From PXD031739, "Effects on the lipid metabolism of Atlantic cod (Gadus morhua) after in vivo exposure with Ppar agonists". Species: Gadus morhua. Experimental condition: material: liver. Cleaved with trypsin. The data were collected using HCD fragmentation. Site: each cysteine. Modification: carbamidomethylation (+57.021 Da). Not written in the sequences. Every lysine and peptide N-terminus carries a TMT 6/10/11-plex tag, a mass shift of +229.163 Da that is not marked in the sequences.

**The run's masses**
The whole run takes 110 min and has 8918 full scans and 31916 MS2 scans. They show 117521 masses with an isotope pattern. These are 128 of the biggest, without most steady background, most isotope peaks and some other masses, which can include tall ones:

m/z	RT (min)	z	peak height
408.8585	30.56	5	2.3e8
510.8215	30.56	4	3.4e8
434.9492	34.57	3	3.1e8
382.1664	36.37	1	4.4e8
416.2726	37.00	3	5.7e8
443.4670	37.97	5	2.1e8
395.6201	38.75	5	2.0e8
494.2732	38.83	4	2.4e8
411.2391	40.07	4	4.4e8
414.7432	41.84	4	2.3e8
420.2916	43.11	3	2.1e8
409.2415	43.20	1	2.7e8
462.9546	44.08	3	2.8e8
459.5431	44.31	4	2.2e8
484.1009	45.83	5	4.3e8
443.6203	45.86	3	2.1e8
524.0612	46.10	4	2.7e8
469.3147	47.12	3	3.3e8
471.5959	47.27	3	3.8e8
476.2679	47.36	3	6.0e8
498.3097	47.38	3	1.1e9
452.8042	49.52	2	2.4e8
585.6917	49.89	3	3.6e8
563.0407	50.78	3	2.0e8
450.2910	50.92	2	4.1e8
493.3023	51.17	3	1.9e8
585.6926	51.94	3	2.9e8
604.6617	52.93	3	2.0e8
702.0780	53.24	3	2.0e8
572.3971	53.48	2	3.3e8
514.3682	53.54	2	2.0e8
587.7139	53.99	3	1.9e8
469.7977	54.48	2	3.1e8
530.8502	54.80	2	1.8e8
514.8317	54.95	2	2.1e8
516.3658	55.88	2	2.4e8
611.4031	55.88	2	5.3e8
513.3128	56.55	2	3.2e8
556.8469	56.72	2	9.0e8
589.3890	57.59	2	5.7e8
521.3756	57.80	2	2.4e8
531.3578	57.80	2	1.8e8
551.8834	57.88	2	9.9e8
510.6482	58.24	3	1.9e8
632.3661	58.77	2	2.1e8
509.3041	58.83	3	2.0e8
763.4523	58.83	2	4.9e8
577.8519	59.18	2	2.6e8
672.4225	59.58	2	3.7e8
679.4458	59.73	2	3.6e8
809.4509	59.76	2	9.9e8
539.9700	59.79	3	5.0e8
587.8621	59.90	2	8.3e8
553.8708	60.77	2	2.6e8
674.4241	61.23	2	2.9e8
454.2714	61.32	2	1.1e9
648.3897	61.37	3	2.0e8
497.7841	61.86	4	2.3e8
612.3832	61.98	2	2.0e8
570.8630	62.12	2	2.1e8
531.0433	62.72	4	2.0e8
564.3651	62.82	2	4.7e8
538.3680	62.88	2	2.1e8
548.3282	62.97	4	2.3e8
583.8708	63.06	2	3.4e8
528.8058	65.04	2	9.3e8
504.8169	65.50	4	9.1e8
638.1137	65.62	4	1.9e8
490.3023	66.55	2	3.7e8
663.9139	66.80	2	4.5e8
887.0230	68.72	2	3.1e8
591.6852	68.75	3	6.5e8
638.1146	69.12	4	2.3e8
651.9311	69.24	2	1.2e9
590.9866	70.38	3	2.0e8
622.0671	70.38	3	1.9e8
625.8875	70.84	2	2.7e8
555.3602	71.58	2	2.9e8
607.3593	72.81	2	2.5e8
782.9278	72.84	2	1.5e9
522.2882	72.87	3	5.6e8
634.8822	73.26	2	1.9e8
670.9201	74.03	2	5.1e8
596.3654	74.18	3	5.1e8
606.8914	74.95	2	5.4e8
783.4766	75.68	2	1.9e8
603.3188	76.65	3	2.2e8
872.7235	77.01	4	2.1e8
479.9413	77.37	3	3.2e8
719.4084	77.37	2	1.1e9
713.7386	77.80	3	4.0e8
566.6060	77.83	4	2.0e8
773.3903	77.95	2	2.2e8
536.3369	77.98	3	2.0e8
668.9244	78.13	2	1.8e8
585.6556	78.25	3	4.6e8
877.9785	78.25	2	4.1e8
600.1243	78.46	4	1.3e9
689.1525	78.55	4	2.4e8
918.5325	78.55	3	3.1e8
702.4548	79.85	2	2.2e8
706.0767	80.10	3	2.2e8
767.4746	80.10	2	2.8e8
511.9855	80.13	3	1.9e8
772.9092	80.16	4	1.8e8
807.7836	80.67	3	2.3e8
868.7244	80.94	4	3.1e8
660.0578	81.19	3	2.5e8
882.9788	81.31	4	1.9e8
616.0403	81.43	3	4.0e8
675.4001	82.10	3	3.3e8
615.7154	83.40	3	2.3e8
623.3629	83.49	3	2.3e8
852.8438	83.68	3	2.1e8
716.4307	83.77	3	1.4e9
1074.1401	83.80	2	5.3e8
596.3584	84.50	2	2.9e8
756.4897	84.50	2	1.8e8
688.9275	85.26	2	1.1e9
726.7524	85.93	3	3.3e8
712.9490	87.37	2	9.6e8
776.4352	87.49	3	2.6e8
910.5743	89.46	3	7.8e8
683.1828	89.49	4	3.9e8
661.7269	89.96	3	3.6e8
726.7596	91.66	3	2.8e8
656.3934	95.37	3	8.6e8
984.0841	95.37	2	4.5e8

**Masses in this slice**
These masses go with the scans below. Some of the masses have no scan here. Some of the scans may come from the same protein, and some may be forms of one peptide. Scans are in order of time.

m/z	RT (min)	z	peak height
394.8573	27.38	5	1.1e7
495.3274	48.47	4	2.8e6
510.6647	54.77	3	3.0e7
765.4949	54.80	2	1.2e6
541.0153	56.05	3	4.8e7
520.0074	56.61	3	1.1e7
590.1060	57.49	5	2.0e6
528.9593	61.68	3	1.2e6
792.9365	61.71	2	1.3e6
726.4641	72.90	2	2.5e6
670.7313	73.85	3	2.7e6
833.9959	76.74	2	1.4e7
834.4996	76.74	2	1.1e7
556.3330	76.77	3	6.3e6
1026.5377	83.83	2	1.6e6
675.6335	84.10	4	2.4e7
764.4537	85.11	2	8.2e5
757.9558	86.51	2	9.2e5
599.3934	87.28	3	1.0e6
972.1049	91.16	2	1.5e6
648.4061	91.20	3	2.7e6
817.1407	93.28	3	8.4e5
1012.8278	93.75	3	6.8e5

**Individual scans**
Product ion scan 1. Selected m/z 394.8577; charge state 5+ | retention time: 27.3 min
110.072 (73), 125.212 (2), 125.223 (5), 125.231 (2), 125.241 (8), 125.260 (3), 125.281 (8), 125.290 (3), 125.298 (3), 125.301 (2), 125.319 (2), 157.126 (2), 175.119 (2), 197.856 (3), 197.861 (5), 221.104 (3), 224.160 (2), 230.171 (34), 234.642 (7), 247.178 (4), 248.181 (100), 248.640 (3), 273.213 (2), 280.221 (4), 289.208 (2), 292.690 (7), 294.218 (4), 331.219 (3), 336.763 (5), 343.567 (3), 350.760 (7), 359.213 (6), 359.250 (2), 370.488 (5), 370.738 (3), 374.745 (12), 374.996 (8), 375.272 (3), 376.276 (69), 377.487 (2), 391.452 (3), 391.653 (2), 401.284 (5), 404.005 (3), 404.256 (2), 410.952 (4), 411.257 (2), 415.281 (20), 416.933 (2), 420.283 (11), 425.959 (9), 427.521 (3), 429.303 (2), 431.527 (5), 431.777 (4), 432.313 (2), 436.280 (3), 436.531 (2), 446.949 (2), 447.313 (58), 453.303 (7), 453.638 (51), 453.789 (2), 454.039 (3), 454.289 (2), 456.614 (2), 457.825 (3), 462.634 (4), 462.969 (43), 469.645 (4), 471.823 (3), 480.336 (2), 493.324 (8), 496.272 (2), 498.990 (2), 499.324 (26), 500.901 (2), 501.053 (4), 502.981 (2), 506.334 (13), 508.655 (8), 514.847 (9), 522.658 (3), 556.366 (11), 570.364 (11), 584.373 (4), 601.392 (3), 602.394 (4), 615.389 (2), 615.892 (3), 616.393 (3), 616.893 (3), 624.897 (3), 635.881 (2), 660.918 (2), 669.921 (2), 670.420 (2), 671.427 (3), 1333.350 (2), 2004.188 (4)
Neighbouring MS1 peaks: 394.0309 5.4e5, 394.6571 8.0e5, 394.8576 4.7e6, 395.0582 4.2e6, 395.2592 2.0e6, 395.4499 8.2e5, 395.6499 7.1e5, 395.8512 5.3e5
Putative peptide: no reliable match

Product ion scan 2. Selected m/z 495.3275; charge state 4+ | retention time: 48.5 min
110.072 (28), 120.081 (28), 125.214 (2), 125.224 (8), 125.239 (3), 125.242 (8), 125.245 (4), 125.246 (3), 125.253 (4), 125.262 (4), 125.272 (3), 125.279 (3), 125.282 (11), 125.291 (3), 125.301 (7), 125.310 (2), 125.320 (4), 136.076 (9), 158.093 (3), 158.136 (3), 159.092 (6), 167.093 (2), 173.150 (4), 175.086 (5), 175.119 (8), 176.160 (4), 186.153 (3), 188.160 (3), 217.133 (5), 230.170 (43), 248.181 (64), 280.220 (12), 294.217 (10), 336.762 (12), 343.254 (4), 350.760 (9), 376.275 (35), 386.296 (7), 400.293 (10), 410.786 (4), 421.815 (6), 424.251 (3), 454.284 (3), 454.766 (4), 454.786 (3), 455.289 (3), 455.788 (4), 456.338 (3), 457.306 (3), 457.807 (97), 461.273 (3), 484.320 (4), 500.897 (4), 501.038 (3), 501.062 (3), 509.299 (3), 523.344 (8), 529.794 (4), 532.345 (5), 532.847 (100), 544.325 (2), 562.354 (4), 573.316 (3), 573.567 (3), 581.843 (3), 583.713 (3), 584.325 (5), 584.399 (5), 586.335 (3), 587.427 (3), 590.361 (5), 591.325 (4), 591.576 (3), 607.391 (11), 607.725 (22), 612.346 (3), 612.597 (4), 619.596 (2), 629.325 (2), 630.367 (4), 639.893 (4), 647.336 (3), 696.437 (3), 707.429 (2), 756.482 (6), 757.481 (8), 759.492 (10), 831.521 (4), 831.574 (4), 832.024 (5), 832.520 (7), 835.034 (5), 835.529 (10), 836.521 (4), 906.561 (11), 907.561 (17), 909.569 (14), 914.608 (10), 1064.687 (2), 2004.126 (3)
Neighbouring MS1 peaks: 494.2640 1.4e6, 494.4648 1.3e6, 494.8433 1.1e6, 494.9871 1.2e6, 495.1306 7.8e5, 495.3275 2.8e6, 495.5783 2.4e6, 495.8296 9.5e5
Putative peptide: KIVDPFSKK
Match confidence: confident, 99%
From: Small ribosomal subunit protein eS1 (RPS3A, A0A8C4YW06)
Assignments:
y1 +K: 376.275
y3++ +SK: 410.786
y4++ +F: 484.320
y5 +P: 1064.687
y5++: 532.847
y6++ +D: 590.361
y7++ +V: 639.893
y8++ +I: 696.437
b1 +K: 587.427
b1++: 294.217
b2++ +I: 350.760
b3++ +V: 400.293
b4 +D: 914.608
b4++: 457.807
y6-NH3++: 581.843
imm. F: 120.081
whole tag: 230.170

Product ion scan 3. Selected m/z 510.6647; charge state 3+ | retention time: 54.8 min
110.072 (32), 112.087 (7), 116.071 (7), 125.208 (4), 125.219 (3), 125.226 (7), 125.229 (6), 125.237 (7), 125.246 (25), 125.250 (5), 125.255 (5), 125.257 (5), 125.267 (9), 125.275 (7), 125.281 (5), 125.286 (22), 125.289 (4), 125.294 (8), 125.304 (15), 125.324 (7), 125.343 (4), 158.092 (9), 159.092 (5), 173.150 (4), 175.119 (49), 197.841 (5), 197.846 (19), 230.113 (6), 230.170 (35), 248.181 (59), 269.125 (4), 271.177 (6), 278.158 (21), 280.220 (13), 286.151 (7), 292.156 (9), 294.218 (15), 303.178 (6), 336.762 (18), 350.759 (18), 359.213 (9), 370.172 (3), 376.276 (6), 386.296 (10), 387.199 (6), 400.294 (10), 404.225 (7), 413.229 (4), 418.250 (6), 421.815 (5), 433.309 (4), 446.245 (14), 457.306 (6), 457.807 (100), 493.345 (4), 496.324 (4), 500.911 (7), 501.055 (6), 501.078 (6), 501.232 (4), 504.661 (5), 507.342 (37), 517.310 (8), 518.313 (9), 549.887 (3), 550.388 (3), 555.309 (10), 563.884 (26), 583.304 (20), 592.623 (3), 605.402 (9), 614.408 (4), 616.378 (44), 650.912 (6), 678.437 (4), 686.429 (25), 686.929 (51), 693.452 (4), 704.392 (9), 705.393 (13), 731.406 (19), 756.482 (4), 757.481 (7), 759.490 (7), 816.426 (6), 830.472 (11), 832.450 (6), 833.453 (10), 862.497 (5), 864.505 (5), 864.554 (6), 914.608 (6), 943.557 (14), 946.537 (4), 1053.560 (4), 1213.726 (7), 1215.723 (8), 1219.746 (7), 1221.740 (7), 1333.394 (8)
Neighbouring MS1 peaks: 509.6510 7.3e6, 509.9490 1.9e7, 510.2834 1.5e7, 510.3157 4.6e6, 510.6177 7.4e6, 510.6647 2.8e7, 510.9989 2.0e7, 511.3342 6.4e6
Putative peptide: KLVDVLTQR
Match confidence: confident, 99%
From: Annexin (anxa3b, A0A8C5F4Y1)
Assignments:
y1 +R: 175.119
y2 +Q: 303.178
y3 +T: 404.225
y4 +L: 517.310
y5 +V: 616.378
y6 +D: 731.406
y7 +V: 830.472
y8 +L: 943.557
b1++ +K: 294.218
b2++ +L: 350.759
b3++ +V: 400.294
b4 +D: 914.608
b4++: 457.807
b5++ +V: 507.342
b6++ +L: 563.884
b7++ +T: 614.408
b8++ +Q: 678.437
y1-NH3: 158.092
y2-NH3: 286.151
y3-NH3: 387.199
b7-H2O++: 605.402
precursor-H2O+++: 504.661
imm. R-NH3: 112.087
whole tag: 230.170

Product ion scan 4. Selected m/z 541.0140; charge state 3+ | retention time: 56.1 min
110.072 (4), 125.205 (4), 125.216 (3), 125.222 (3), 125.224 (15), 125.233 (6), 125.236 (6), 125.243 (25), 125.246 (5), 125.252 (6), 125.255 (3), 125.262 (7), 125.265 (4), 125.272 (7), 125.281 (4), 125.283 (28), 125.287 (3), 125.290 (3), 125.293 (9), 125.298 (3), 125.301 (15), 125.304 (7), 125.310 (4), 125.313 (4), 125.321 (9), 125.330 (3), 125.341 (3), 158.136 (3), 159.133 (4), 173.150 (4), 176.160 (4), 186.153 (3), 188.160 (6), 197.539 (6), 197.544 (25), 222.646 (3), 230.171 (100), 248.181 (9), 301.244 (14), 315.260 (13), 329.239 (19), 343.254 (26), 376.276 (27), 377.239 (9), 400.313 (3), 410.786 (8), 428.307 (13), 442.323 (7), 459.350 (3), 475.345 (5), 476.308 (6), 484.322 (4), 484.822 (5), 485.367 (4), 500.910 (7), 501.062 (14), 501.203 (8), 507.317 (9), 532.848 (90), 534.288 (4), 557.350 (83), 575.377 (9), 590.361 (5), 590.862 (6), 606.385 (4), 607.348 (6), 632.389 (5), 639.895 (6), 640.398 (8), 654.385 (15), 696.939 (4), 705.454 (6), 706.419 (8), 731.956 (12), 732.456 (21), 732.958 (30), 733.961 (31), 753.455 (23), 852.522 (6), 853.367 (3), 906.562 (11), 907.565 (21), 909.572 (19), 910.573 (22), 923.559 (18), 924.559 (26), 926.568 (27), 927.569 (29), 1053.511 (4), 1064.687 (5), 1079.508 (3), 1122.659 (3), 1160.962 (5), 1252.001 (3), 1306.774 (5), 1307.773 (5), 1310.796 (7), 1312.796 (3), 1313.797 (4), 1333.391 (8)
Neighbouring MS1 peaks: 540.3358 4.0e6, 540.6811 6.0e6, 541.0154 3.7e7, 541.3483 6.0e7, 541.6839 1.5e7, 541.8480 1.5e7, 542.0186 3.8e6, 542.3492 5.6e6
Compared with scan 2, the neutral mass is about 357.26 Da lighter. Shared peaks include that scan's y1, y3++, y4++, y5, y5++, y6++ and y7++. Moved by the same mass: scan 2's b4 to 557.350 (b3 here).
Putative peptide: IVDPFSKK
Match confidence: confident, 99%
From: Small ribosomal subunit protein eS1 (RPS3A, A0A8C4YW06)
Assignments:
y1 +K: 376.276
y3++ +SK: 410.786
y4++ +F: 484.322
y5 +P: 1064.687
y5++: 532.848
y6++ +D: 590.361
y7++ +V: 639.895
b1 +I: 343.254
b2 +V: 442.323
b3 +D: 557.350
a1: 315.260
whole tag: 230.171
y6++ iso1: 590.862
y7++ iso1: 640.398

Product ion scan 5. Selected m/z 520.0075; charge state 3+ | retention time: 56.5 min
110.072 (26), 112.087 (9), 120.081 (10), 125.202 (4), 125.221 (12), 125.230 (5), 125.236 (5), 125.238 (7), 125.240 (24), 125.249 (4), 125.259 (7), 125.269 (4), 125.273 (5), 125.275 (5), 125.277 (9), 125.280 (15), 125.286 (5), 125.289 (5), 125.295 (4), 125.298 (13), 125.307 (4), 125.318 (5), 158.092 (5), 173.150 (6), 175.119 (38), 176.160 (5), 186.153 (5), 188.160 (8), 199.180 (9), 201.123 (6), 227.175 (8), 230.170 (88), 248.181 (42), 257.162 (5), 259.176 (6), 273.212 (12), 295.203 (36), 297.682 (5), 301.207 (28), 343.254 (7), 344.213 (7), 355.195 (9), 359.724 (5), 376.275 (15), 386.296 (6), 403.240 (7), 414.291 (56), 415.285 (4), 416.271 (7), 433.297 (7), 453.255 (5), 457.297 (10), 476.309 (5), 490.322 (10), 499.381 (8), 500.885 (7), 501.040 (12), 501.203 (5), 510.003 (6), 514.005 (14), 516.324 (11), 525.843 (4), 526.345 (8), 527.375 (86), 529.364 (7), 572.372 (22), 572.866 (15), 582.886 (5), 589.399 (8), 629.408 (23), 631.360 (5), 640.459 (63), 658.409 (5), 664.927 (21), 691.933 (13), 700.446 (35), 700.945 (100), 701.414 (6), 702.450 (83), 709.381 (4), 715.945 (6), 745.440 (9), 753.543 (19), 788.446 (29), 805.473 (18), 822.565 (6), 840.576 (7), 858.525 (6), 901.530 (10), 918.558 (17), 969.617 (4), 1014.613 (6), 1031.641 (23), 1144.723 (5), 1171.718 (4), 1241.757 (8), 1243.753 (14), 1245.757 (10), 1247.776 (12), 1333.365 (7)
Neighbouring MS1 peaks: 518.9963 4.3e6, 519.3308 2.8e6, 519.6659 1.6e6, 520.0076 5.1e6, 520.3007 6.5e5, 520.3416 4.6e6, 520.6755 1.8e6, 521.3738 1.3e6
Putative peptide: ALILLSEGKR
Match confidence: confident, 99%
From: Annexin (anxa3b, A0A8C5F4Y1)
Assignments:
y1 +R: 175.119
y3 +GK: 589.399
y3++: 295.203
y4++ +E: 359.724
y5 +S: 805.473
y5++: 403.240
y6 +L: 918.558
y7 +L: 1031.641
y7++: 516.324
y8 +I: 1144.723
y8++: 572.866
y9++ +L: 629.408
b1 +A: 301.207
b2 +L: 414.291
b3 +I: 527.375
b4 +L: 640.459
b5 +L: 753.543
b6 +S: 840.576
b7 +E: 969.617
y1-NH3: 158.092
y3-NH3: 572.372
y4-NH3: 701.414
y5-NH3: 788.446
y6-NH3: 901.530
y7-NH3: 1014.613
b6-H2O: 822.565
a1: 273.212
a2: 386.296
a3: 499.381
precursor-H2O+++: 514.005
internal LI-CO: 199.180
internal LS: 201.123
internal LI: 227.175
internal GK: 415.285
internal SEGK: 631.360
imm. R-NH3: 112.087
whole tag: 230.170

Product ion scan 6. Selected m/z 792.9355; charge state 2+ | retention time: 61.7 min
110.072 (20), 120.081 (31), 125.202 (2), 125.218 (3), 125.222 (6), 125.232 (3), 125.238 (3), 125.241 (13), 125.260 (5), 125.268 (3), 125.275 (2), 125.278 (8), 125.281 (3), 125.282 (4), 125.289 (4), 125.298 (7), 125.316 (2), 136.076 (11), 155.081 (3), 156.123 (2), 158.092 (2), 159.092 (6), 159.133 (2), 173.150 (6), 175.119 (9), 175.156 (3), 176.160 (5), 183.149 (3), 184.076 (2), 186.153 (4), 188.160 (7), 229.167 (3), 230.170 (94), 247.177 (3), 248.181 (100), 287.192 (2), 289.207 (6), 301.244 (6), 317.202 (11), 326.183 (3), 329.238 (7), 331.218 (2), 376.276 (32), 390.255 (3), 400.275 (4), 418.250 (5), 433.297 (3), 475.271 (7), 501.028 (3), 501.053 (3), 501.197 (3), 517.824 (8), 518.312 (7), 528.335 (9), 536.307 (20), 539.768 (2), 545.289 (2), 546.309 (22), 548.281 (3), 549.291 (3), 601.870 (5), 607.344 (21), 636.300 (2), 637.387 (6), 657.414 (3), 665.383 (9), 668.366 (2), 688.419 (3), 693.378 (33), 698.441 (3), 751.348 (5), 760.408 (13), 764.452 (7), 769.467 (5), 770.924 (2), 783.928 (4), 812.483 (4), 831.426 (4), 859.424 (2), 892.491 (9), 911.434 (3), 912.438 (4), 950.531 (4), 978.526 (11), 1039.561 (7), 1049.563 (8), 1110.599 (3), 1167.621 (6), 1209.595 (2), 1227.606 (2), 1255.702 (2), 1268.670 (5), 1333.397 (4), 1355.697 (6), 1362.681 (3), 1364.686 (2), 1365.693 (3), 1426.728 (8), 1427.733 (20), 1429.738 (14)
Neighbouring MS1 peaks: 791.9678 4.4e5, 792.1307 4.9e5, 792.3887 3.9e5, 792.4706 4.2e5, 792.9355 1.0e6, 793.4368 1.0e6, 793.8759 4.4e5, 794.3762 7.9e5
Putative peptide: STGAFVWACK
Match confidence: confident, 99%
From: Isocitrate dehydrogenase [NADP] (idh2, A0A8C5FVP6)
Assignments:
y1 +K: 376.276
y2 +C: 536.307
y3 +A: 607.344
y5 +VW: 892.491
y6 +F: 1039.561
y7 +A: 1110.599
y8 +G: 1167.621
y9 +T: 1268.670
b1 +S: 317.202
b2 +T: 418.250
b3 +G: 475.271
b4 +A: 546.309
b5 +F: 693.378
b7 +VW: 978.526
b8 +A: 1049.563
b9 +C: 1209.595
a1: 289.207
a2: 390.255
a4: 518.312
a5: 665.383
a7: 950.531
precursor-H2O++: 783.928
imm. F: 120.081
imm. W: 159.092
whole tag: 230.170

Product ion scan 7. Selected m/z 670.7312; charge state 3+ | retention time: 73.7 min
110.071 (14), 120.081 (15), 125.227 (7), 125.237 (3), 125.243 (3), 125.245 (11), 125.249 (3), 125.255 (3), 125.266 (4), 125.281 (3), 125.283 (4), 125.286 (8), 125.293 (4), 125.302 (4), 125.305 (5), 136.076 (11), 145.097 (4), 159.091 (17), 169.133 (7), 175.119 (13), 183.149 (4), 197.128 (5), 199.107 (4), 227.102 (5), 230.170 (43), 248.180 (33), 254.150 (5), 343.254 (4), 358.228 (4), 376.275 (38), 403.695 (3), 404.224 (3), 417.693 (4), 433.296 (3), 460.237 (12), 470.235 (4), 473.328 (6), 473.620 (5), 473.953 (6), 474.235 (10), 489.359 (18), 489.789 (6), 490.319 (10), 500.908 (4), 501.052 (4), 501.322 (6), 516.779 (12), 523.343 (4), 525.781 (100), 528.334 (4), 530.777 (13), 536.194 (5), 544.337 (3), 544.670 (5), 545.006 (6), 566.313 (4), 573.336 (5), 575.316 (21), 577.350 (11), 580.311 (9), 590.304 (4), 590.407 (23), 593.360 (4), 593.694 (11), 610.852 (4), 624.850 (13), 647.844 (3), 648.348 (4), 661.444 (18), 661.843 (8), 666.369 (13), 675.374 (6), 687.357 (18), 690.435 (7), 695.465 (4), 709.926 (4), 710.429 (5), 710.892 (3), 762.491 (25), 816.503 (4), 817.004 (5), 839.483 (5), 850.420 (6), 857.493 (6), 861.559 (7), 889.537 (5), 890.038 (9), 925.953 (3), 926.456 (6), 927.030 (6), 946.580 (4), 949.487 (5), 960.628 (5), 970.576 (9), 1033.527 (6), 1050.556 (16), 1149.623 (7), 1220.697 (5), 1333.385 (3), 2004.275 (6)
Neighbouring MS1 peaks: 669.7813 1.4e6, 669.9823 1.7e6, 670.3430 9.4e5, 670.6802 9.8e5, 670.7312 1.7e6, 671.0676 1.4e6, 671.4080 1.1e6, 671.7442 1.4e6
Putative peptide: FRGPFTDVVTATLK
Match confidence: confident, 99%
From: Vesicle-associated membrane protein-associated protein B-like (LOC115541409, A0A8C4Z577)
Assignments:
y1 +K: 376.275
y2 +L: 489.359
y3 +T: 590.407
y4 +A: 661.444
y5 +T: 762.491
y6 +V: 861.559
y7 +V: 960.628
b7: 1050.556
b7++: 525.781
b8 +V: 1149.623
b8++: 575.316
b9++ +V: 624.850
b10++ +T: 675.374
b11++ +A: 710.892
b3-NH3: 573.336
b7-NH3: 1033.527
b7-H2O++: 516.779
b8-H2O++: 566.313
b10-H2O++: 666.369
imm. F: 120.081
whole tag: 230.170

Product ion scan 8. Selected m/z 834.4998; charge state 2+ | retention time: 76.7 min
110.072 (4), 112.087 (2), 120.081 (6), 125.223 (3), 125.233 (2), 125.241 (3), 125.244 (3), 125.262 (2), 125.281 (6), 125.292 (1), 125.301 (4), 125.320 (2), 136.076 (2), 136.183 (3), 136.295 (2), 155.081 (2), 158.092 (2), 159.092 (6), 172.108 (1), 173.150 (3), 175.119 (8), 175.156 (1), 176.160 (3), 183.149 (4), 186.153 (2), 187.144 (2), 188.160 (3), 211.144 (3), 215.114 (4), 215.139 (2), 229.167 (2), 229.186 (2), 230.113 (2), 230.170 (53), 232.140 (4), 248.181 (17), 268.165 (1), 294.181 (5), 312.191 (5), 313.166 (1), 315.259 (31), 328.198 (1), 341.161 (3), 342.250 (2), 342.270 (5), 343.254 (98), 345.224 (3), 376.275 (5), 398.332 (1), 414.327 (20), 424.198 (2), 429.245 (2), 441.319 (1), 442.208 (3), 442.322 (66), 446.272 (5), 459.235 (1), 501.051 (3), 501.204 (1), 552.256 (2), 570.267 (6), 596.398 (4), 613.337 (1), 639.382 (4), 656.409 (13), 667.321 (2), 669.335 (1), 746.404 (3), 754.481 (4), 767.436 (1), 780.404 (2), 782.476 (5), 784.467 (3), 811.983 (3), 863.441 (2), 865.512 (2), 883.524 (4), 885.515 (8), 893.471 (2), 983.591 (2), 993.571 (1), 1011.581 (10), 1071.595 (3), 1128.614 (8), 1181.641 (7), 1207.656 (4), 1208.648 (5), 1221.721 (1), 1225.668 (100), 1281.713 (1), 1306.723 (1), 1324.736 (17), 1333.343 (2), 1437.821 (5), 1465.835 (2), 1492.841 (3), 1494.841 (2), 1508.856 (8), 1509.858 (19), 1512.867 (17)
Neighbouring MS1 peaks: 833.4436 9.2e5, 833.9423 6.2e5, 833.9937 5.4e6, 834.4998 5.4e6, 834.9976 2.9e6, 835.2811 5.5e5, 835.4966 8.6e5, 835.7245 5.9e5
Putative peptide: LVPGWTQPITIGR selected as M+1
Match confidence: confident, 99%
From: Isocitrate dehydrogenase [NADP] (idh2, A0A8C5FVP6)
Assignments:
y1 +R: 175.119
y2 +G: 232.140
y3 +I: 345.224
y4 +T: 446.272
y6 +PI: 656.409
y7 +Q: 784.467
y8 +T: 885.515
y9 +W: 1071.595
y10 +G: 1128.614
y11 +P: 1225.668
y11++: 613.337
y12 +V: 1324.736
b1 +L: 343.254
b2 +V: 442.322
b4 +PG: 596.398
b5 +W: 782.476
b6 +T: 883.524
b7 +Q: 1011.581
b9 +PI: 1221.721
y1-NH3: 158.092
y2-NH3: 215.114
y3-NH3: 328.198
y4-NH3: 429.245
y6-NH3: 639.382
y7-NH3: 767.436
y11-H2O: 1207.656
y11-NH3: 1208.648
y12-H2O: 1306.723
b6-H2O: 865.512
b7-H2O: 993.571
a1: 315.259
a2: 414.327
a5: 754.481
a7: 983.591
internal PG: 155.081
internal PI-CO: 183.149
internal IT-CO: 187.144
internal PI: 211.144
internal IT: 215.139
internal TQ: 230.113
internal PIT-H2O: 294.181
internal PIT: 312.191
internal PGW: 341.161
internal PGWT: 442.208
internal PGWTQ: 570.267
internal PGWTQP: 667.321
imm. R-NH3: 112.087
imm. W: 159.092
whole tag: 230.170

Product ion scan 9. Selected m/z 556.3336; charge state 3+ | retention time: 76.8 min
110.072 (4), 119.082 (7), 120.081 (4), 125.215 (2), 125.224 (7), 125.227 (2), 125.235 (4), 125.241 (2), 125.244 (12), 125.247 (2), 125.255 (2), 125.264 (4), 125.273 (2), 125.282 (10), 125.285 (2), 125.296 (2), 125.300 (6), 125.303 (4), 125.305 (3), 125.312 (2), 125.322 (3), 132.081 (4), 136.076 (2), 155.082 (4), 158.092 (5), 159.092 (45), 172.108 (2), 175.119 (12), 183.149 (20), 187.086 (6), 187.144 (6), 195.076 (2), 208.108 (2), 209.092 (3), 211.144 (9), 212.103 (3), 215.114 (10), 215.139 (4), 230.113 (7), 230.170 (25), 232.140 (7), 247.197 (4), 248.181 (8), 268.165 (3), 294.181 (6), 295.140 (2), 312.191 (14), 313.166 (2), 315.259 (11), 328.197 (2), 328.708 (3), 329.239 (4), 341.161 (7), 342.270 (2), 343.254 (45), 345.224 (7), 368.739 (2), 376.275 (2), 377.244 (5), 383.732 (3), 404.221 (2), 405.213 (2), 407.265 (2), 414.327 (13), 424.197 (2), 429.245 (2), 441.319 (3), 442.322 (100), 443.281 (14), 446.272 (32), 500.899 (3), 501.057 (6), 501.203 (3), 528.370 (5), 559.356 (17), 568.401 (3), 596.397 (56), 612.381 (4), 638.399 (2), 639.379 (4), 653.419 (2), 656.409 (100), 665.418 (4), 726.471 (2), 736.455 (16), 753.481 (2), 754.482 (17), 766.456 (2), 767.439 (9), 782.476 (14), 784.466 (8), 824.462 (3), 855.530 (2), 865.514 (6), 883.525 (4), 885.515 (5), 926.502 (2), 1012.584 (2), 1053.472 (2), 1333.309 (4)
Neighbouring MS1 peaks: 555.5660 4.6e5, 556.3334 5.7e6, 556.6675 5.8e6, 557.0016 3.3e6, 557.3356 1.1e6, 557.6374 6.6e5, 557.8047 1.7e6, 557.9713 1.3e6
Putative peptide: LVPGWTQPITIGR
Match confidence: confident, 99%
From: Isocitrate dehydrogenase [NADP] (idh2, A0A8C5FVP6)
Assignments:
y1 +R: 175.119
y2 +G: 232.140
y3 +I: 345.224
y4 +T: 446.272
y5 +I: 559.356
y6 +P: 656.409
y6++: 328.708
y7 +Q: 784.466
y8 +T: 885.515
b1 +L: 343.254
b2 +V: 442.322
b4 +PG: 596.397
b5 +W: 782.476
b6 +T: 883.525
y1-NH3: 158.092
y2-NH3: 215.114
y3-NH3: 328.197
y4-NH3: 429.245
y6-H2O: 638.399
y6-NH3: 639.379
y7-H2O: 766.456
y7-NH3: 767.439
y7-H2O++: 383.732
b6-H2O: 865.514
a1: 315.259
a2: 414.327
a4: 568.401
a5: 754.482
a6: 855.530
internal PG: 155.082
internal PI-CO: 183.149
internal IT-CO: 187.144
internal PI: 211.144
internal TQ-H2O: 212.103
internal IT: 215.139
internal TQ: 230.113
internal PIT-H2O: 294.181
internal PIT: 312.191
internal PGW: 341.161
imm. W: 159.092
whole tag: 230.170

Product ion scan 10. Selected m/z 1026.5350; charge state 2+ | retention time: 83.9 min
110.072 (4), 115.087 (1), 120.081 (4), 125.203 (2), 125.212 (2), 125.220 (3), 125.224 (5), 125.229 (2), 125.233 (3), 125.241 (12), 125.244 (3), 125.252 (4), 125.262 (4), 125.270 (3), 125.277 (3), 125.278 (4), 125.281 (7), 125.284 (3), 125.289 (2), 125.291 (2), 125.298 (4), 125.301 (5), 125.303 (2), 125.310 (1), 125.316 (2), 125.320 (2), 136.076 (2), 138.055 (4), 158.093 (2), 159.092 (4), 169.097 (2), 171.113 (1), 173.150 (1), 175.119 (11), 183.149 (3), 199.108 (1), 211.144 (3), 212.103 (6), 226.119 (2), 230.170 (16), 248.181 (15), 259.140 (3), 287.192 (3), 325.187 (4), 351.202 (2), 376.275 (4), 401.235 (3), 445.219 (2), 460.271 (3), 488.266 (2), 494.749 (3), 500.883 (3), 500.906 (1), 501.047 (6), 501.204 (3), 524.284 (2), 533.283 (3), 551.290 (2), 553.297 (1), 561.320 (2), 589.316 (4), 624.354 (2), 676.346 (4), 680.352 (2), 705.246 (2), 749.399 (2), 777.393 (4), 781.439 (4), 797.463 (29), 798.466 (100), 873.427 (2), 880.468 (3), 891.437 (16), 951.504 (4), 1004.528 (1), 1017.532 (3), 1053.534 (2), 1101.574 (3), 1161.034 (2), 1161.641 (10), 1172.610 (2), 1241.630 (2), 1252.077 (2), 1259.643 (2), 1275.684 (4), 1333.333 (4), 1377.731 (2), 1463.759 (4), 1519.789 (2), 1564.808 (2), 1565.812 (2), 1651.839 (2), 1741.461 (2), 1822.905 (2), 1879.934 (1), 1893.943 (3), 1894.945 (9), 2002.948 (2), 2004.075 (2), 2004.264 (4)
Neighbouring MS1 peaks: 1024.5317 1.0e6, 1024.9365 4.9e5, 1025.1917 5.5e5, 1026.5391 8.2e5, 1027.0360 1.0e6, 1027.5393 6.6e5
Putative peptide: GNSTSTNPIASIFAWTR
Match confidence: confident, 99%
From: Isocitrate dehydrogenase [NADP] (idh2, A0A8C5FVP6)
Assignments:
y1 +R: 175.119
y4 +AWT: 533.283
y5 +F: 680.352
y7 +SI: 880.468
y8 +A: 951.504
y10 +PI: 1161.641
y11 +N: 1275.684
y13 +ST: 1463.759
y14 +T: 1564.808
y15 +S: 1651.839
b1 +G: 287.192
b2 +N: 401.235
b3 +S: 488.266
b4 +T: 589.316
b5 +S: 676.346
b6 +T: 777.393
b7 +N: 891.437
b9 +PI: 1101.574
b10 +A: 1172.610
b11 +S: 1259.643
b13 +IF: 1519.789
y1-NH3: 158.093
y2-NH3: 259.140
y3-NH3: 445.219
y9-NH3++: 524.284
b7-H2O: 873.427
b11-H2O: 1241.630
a3: 460.271
a4: 561.320
a6: 749.399
precursor-H2O++: 1017.532
internal NPI: 325.187
imm. F: 120.081
imm. W: 159.092
whole tag: 230.170
y14 iso1: 1565.812

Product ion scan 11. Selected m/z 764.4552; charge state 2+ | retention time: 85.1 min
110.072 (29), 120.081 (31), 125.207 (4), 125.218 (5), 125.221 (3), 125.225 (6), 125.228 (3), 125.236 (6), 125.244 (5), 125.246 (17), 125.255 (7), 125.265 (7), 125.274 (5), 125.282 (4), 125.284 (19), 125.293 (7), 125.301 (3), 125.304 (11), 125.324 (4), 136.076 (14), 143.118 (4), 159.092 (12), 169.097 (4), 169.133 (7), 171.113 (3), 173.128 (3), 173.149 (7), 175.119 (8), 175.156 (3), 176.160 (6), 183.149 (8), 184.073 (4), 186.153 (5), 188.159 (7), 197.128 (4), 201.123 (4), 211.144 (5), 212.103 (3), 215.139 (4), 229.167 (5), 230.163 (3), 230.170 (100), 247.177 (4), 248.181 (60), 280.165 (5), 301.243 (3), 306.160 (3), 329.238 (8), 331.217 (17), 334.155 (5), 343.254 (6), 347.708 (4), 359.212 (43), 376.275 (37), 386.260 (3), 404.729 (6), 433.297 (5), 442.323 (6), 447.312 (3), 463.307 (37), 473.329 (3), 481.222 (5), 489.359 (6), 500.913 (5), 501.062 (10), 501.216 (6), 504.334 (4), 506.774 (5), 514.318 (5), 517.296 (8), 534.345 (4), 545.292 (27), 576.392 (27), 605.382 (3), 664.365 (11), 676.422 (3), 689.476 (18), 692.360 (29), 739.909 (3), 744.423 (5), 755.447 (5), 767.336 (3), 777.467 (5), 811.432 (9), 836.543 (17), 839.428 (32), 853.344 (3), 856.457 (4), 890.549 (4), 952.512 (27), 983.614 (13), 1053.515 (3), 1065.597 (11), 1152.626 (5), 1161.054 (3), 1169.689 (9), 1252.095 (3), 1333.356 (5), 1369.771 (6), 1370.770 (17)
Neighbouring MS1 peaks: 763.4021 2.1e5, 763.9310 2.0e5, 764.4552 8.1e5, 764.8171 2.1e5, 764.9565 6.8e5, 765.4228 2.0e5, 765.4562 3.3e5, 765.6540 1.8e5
Putative peptide: EWFFLISK
Match confidence: fairly confident, 85%
Next best: EWFFLLSK [doubtful, 10%]
The sequence fits with Ile and with Leu.
From: E3 ubiquitin-protein ligase (NEDD4, A0A8C5C797)
Assignments for the leading candidate:
y1 +K: 376.275
y2 +S: 463.307
y3 +I: 576.392
y4 +L: 689.476
y5 +F: 836.543
y6 +F: 983.614
y7 +W: 1169.689
b1 +E: 359.212
b2 +W: 545.292
b3 +F: 692.360
b4 +F: 839.428
b5 +L: 952.512
b6 +I: 1065.597
b7 +S: 1152.626
a1: 331.217
a2: 517.296
a3: 664.365
a4: 811.432
precursor-H2O++: 755.447
internal IS-CO: 173.128
internal IS: 201.123
internal WF-CO: 306.160
internal WF: 334.155
internal WFF: 481.222
imm. F: 120.081
imm. W: 159.092
whole tag: 230.170

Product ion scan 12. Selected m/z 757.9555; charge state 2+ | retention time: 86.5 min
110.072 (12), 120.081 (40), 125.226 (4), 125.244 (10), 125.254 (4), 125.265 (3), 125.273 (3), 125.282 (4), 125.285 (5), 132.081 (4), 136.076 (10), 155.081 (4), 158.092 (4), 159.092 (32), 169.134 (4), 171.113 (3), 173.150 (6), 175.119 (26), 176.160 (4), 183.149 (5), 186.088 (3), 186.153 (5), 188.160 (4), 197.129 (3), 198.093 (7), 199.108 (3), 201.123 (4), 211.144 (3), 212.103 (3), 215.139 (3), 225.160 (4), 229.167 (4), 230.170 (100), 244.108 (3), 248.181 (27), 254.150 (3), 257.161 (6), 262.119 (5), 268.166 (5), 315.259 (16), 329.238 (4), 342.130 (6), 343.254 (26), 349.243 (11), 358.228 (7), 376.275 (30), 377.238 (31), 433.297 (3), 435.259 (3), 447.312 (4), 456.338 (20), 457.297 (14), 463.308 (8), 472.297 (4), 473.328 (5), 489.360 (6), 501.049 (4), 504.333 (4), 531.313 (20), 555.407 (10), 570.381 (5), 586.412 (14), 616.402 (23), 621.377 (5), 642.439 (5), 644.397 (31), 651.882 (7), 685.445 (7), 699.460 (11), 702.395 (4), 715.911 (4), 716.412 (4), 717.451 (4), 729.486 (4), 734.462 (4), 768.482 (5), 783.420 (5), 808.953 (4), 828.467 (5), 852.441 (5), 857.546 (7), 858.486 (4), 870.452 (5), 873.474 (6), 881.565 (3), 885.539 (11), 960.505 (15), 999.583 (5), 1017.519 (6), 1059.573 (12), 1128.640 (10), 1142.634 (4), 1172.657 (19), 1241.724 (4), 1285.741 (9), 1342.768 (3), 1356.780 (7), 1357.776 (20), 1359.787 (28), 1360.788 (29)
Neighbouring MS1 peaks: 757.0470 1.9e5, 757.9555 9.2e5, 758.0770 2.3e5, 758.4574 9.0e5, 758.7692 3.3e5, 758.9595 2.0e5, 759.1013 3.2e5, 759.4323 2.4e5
Putative peptide: LLVSGWWGLVR
Match confidence: confident, 99%
From: Delta(14)-sterol reductase TM7SF2 (TM7SF2, A0A8C5FKT4)
Assignments:
y1 +R: 175.119
y7: 873.474
y8 +S: 960.505
y9 +V: 1059.573
y10 +L: 1172.657
b1 +L: 343.254
b2 +L: 456.338
b3 +V: 555.407
b4 +S: 642.439
b5 +G: 699.460
b6 +W: 885.539
b8 +WG: 1128.640
b9 +L: 1241.724
y1-NH3: 158.092
y2-NH3: 257.161
a1: 315.259
a6: 857.546
imm. W: 159.092
whole tag: 230.170
Probable co-eluting peptide: QVPNDSFFNFFNPIK (3+, m/z 758.08): y1 376.275, b2 457.297, y2 489.360, y3 586.412, b5 783.420, b6 870.452, b7 1017.519

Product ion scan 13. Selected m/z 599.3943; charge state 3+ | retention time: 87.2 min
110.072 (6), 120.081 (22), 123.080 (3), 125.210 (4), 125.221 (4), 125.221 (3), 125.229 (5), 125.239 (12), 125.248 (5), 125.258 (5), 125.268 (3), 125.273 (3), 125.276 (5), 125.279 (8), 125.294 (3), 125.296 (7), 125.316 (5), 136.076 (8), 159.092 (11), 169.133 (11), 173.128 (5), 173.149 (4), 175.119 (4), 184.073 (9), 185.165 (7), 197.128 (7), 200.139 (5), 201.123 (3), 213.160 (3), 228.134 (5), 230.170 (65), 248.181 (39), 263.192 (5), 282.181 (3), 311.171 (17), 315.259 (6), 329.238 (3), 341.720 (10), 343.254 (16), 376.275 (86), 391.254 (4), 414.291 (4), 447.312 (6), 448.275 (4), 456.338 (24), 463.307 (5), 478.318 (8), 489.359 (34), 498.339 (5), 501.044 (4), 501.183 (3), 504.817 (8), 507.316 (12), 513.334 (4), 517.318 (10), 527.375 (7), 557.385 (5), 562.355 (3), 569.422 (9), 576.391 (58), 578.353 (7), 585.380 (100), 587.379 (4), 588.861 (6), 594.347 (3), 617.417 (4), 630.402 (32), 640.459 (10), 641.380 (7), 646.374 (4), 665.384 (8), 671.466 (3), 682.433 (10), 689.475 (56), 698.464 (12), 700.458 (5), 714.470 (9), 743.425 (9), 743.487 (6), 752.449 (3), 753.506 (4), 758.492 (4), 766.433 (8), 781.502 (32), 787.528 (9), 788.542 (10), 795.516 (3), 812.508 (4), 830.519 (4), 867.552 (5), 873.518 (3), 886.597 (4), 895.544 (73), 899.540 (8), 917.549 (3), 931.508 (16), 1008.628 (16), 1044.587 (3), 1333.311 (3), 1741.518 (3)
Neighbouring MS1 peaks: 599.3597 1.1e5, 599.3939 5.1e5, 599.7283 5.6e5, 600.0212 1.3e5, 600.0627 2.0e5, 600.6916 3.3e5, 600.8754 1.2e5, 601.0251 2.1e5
Putative peptide: LLEPVNLVLSIK
Match confidence: confident, 99%
From: Vacuolar protein sorting 13 homolog C (A0A8C4ZUL9)
Assignments:
y1 +K: 376.275
y2 +I: 489.359
y3 +S: 576.391
y4 +L: 689.475
y5 +V: 788.542
b1 +L: 343.254
b2 +L: 456.338
b3 +E: 585.380
b4 +P: 682.433
b5 +V: 781.502
b6 +N: 895.544
b7 +L: 1008.628
y4-H2O: 671.466
a1: 315.259
a3: 557.385
a5: 753.506
a6: 867.552
internal PV-CO: 169.133
internal LS-CO: 173.128
internal LV-CO: 185.165
internal PV: 197.128
internal NL-CO: 200.139
internal LS: 201.123
internal LV: 213.160
internal NL: 228.134
internal PVN: 311.171
whole tag: 230.170

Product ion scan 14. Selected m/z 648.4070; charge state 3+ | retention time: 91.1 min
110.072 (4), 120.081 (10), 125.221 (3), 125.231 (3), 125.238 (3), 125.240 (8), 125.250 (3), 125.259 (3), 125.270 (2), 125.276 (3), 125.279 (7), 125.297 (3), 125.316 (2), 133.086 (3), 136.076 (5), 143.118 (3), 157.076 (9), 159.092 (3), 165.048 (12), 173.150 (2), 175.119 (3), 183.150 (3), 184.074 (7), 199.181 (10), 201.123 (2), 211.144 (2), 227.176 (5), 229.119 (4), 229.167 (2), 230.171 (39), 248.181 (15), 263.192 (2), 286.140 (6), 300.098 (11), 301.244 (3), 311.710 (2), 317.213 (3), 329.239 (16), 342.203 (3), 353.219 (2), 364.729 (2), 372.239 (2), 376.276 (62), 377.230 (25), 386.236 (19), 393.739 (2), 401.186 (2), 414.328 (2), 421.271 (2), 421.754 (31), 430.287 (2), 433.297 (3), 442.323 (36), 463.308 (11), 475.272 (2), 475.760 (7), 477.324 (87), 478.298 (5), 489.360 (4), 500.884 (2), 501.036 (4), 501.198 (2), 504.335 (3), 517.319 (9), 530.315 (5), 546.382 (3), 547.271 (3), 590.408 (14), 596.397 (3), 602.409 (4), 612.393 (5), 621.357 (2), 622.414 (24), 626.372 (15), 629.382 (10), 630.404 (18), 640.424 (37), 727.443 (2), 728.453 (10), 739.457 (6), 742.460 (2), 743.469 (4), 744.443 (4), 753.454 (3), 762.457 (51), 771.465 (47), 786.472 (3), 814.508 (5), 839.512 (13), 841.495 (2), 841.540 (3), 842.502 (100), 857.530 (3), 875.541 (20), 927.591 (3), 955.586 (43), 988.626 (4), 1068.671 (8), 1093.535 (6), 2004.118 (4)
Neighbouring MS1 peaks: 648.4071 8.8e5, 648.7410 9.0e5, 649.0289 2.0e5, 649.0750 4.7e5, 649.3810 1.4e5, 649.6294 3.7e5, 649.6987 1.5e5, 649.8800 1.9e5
Putative peptide: VIPTMALLIDGITK
Match confidence: confident, 99%
From: Thioredoxin domain-containing protein 9 (TXNDC9, A0A8C4ZF11)
Assignments:
y1 +K: 376.276
y2 +T: 477.324
y3 +I: 590.408
y5 +DG: 762.457
y6 +I: 875.541
y7 +L: 988.626
b1 +V: 329.239
b2 +I: 442.323
b4 +PT: 640.424
b5 +M: 771.465
b6 +A: 842.502
b7 +L: 955.586
b8 +L: 1068.671
y4-NH3: 630.404
y5-H2O: 744.443
y6-H2O: 857.530
b4-H2O: 622.414
b5-H2O: 753.454
a1: 301.244
a2: 414.328
a5: 743.469
a6: 814.508
a7: 927.591
internal IP-CO: 183.150
internal LL-CO: 199.181
internal ID-CO: 201.123
internal IP: 211.144
internal LL: 227.176
internal ID: 229.119
internal IDG: 286.140
internal LID: 342.203
internal PTMA: 401.186
whole tag: 230.171

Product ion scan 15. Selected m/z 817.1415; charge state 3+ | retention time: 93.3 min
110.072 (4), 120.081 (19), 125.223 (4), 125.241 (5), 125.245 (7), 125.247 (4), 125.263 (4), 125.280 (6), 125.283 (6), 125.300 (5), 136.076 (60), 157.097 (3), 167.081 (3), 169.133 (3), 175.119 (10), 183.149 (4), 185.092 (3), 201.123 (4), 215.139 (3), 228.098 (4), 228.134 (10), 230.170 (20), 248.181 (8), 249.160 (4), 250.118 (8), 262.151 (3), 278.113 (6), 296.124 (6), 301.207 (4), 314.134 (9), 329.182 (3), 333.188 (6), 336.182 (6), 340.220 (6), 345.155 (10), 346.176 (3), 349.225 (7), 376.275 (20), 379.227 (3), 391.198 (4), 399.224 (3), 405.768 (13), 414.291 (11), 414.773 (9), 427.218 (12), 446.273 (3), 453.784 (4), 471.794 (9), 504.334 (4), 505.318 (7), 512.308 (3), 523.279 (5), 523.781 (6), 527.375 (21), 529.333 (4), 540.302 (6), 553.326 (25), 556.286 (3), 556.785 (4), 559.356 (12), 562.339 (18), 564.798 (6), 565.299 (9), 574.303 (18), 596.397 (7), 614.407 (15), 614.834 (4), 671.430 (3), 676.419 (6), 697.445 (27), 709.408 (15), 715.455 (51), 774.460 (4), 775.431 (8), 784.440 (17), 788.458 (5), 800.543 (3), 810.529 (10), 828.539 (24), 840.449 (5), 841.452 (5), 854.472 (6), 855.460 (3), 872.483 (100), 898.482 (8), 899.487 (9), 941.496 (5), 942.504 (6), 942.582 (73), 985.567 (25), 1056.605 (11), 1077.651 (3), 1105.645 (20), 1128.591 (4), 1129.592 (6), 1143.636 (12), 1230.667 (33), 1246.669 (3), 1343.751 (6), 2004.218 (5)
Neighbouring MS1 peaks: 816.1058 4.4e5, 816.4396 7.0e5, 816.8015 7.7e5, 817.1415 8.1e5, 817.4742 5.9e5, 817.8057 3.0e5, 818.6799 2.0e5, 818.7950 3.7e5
Putative peptide: ALLSTINYLSSALPSELIASR selected as M+1
Match confidence: fairly confident, 90%
From: Vacuolar protein sorting 13 homolog C (A0A8C4ZUL9)
Assignments:
y1 +R: 175.119
y2 +S: 262.151
y3 +A: 333.188
y4 +I: 446.273
y5 +L: 559.356
y7 +SE: 775.431
y8 +P: 872.483
y9 +L: 985.567
y10 +A: 1056.605
y11 +S: 1143.636
y12 +S: 1230.667
y13 +L: 1343.751
b1 +A: 301.207
b2 +L: 414.291
b3 +L: 527.375
b4 +S: 614.407
b5 +T: 715.455
b6 +I: 828.539
b7 +N: 942.582
b8 +Y: 1105.645
y8-H2O: 854.472
y8-NH3: 855.460
b4-H2O: 596.397
b5-H2O: 697.445
b6-H2O: 810.529
a6: 800.543
a8: 1077.651
internal PS-CO: 157.097
internal PS-H2O: 167.081
internal PS: 185.092
internal LS: 201.123
internal TI: 215.139
internal IN: 228.134
internal NY-CO: 250.118
internal NY: 278.113
internal PSE-H2O: 296.124
internal PSE: 314.134
internal TIN: 329.182
internal INY: 391.198
internal LPSE: 427.218
internal PSELI: 540.302
imm. Y: 136.076
whole tag: 230.170

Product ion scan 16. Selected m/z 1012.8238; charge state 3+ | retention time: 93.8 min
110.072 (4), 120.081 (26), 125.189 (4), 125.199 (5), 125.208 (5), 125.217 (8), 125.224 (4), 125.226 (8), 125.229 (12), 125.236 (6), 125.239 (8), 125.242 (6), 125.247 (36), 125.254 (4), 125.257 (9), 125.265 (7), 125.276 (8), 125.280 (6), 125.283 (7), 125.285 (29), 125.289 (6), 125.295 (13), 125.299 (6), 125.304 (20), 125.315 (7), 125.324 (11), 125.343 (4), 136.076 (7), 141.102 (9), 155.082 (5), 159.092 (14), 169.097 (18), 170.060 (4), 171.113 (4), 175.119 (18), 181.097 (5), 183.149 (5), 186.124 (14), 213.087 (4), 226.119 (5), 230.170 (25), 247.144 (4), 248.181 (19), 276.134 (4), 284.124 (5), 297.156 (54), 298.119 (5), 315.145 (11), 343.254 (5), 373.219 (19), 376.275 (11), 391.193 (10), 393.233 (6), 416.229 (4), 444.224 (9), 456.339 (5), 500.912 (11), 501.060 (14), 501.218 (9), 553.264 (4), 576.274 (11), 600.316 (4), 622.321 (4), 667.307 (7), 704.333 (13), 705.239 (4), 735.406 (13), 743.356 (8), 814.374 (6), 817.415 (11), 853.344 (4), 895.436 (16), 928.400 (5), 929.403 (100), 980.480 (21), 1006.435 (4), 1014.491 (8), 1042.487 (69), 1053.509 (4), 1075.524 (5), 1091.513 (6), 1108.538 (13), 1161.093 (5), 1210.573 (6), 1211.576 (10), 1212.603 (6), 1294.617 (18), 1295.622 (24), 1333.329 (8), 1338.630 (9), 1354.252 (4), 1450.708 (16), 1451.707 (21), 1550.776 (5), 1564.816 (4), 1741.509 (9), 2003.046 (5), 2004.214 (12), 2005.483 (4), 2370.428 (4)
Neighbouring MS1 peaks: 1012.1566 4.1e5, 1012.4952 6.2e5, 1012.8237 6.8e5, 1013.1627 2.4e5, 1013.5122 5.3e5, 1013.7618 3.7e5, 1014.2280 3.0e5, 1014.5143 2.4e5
Putative peptide: YCNFDIPAQFVGVWQYLQNASER selected as M+2
Match confidence: fairly confident, 90%
From: Chloride intracellular channel protein (clic2, A0A8C5F569)
Assignments:
y1 +R: 175.119
y3 +SE: 391.193
y5 +NA: 576.274
y6 +Q: 704.333
y7 +L: 817.415
y8 +Y: 980.480
y9 +Q: 1108.538
y10 +W: 1294.617
y12 +GV: 1450.708
b1 +Y: 393.233
b2 +C: 553.264
b3 +N: 667.307
b4 +F: 814.374
b5 +D: 929.403
b6 +I: 1042.487
b8 +PA: 1210.573
b9 +Q: 1338.630
y4-H2O: 444.224
y9-NH3: 1091.513
a6: 1014.491
internal PAQ: 297.156
internal PAQFVG: 600.316
imm. F: 120.081
imm. Y: 136.076
imm. W: 159.092
whole tag: 230.170
b8 iso1: 1211.576
y10 iso1: 1295.622
y12 iso1: 1451.707

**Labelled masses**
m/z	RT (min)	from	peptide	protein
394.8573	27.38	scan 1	no label	-
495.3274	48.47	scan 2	KIVDPFSKK	RPS3A
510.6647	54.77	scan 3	KLVDVLTQR	anxa3b
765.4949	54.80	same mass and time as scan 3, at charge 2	KLVDVLTQR	anxa3b
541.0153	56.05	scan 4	IVDPFSKK	RPS3A
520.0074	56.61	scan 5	ALILLSEGKR	anxa3b
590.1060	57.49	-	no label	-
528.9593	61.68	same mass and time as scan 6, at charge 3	STGAFVWACK	idh2
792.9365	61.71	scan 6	STGAFVWACK	idh2
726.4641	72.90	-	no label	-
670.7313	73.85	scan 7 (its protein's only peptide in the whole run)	FRGPFTDVVTATLK	Vesicle-associated membrane protein-associated protein B-like (A0A8C4Z577) (rests on one peptide)
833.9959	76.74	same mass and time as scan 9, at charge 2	LVPGWTQPITIGR	idh2
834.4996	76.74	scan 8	LVPGWTQPITIGR selected as M+1	idh2
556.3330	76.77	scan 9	LVPGWTQPITIGR	idh2
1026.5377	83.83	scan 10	GNSTSTNPIASIFAWTR	idh2
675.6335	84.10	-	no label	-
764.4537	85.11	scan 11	EWFFLISK	NEDD4
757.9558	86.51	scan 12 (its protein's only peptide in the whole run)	LLVSGWWGLVR	TM7SF2 (rests on one peptide)
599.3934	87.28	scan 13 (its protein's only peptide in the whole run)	LLEPVNLVLSIK	Vacuolar protein sorting 13 homolog C (A0A8C4ZUL9) (rests on one peptide)
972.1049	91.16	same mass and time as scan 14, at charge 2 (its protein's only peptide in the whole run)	VIPTMALLIDGITK	TXNDC9 (rests on one peptide)
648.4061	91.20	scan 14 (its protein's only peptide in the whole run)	VIPTMALLIDGITK	TXNDC9 (rests on one peptide)
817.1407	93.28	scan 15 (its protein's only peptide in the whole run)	ALLSTINYLSSALPSELIASR selected as M+1	Vacuolar protein sorting 13 homolog C (A0A8C4ZUL9) (rests on one peptide)
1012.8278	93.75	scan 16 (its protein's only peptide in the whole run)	YCNFDIPAQFVGVWQYLQNASER selected as M+2	clic2 (rests on one peptide)

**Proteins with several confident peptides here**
- Scans 2 and 4: 2 peptides of Small ribosomal subunit protein eS1 (RPS3A, A0A8C4YW06). These scans cover residues 20-28 of its 266 residues.
- Scans 3 and 5: 2 peptides of Annexin (anxa3b, A0A8C5F4Y1). These scans cover residues 56-64 and 171-180 of its 339 residues.
- Scans 6, 8, 9 and 10: 3 peptides of Isocitrate dehydrogenase [NADP] (idh2, A0A8C5FVP6). These scans cover residues 166-178, 306-315 and 367-383 of its 457 residues.
- Scans 13 and 15: 2 peptides of Vacuolar protein sorting 13 homolog C (A0A8C4ZUL9). These scans cover residues 957-977 and 1716-1727 of its 3600 residues.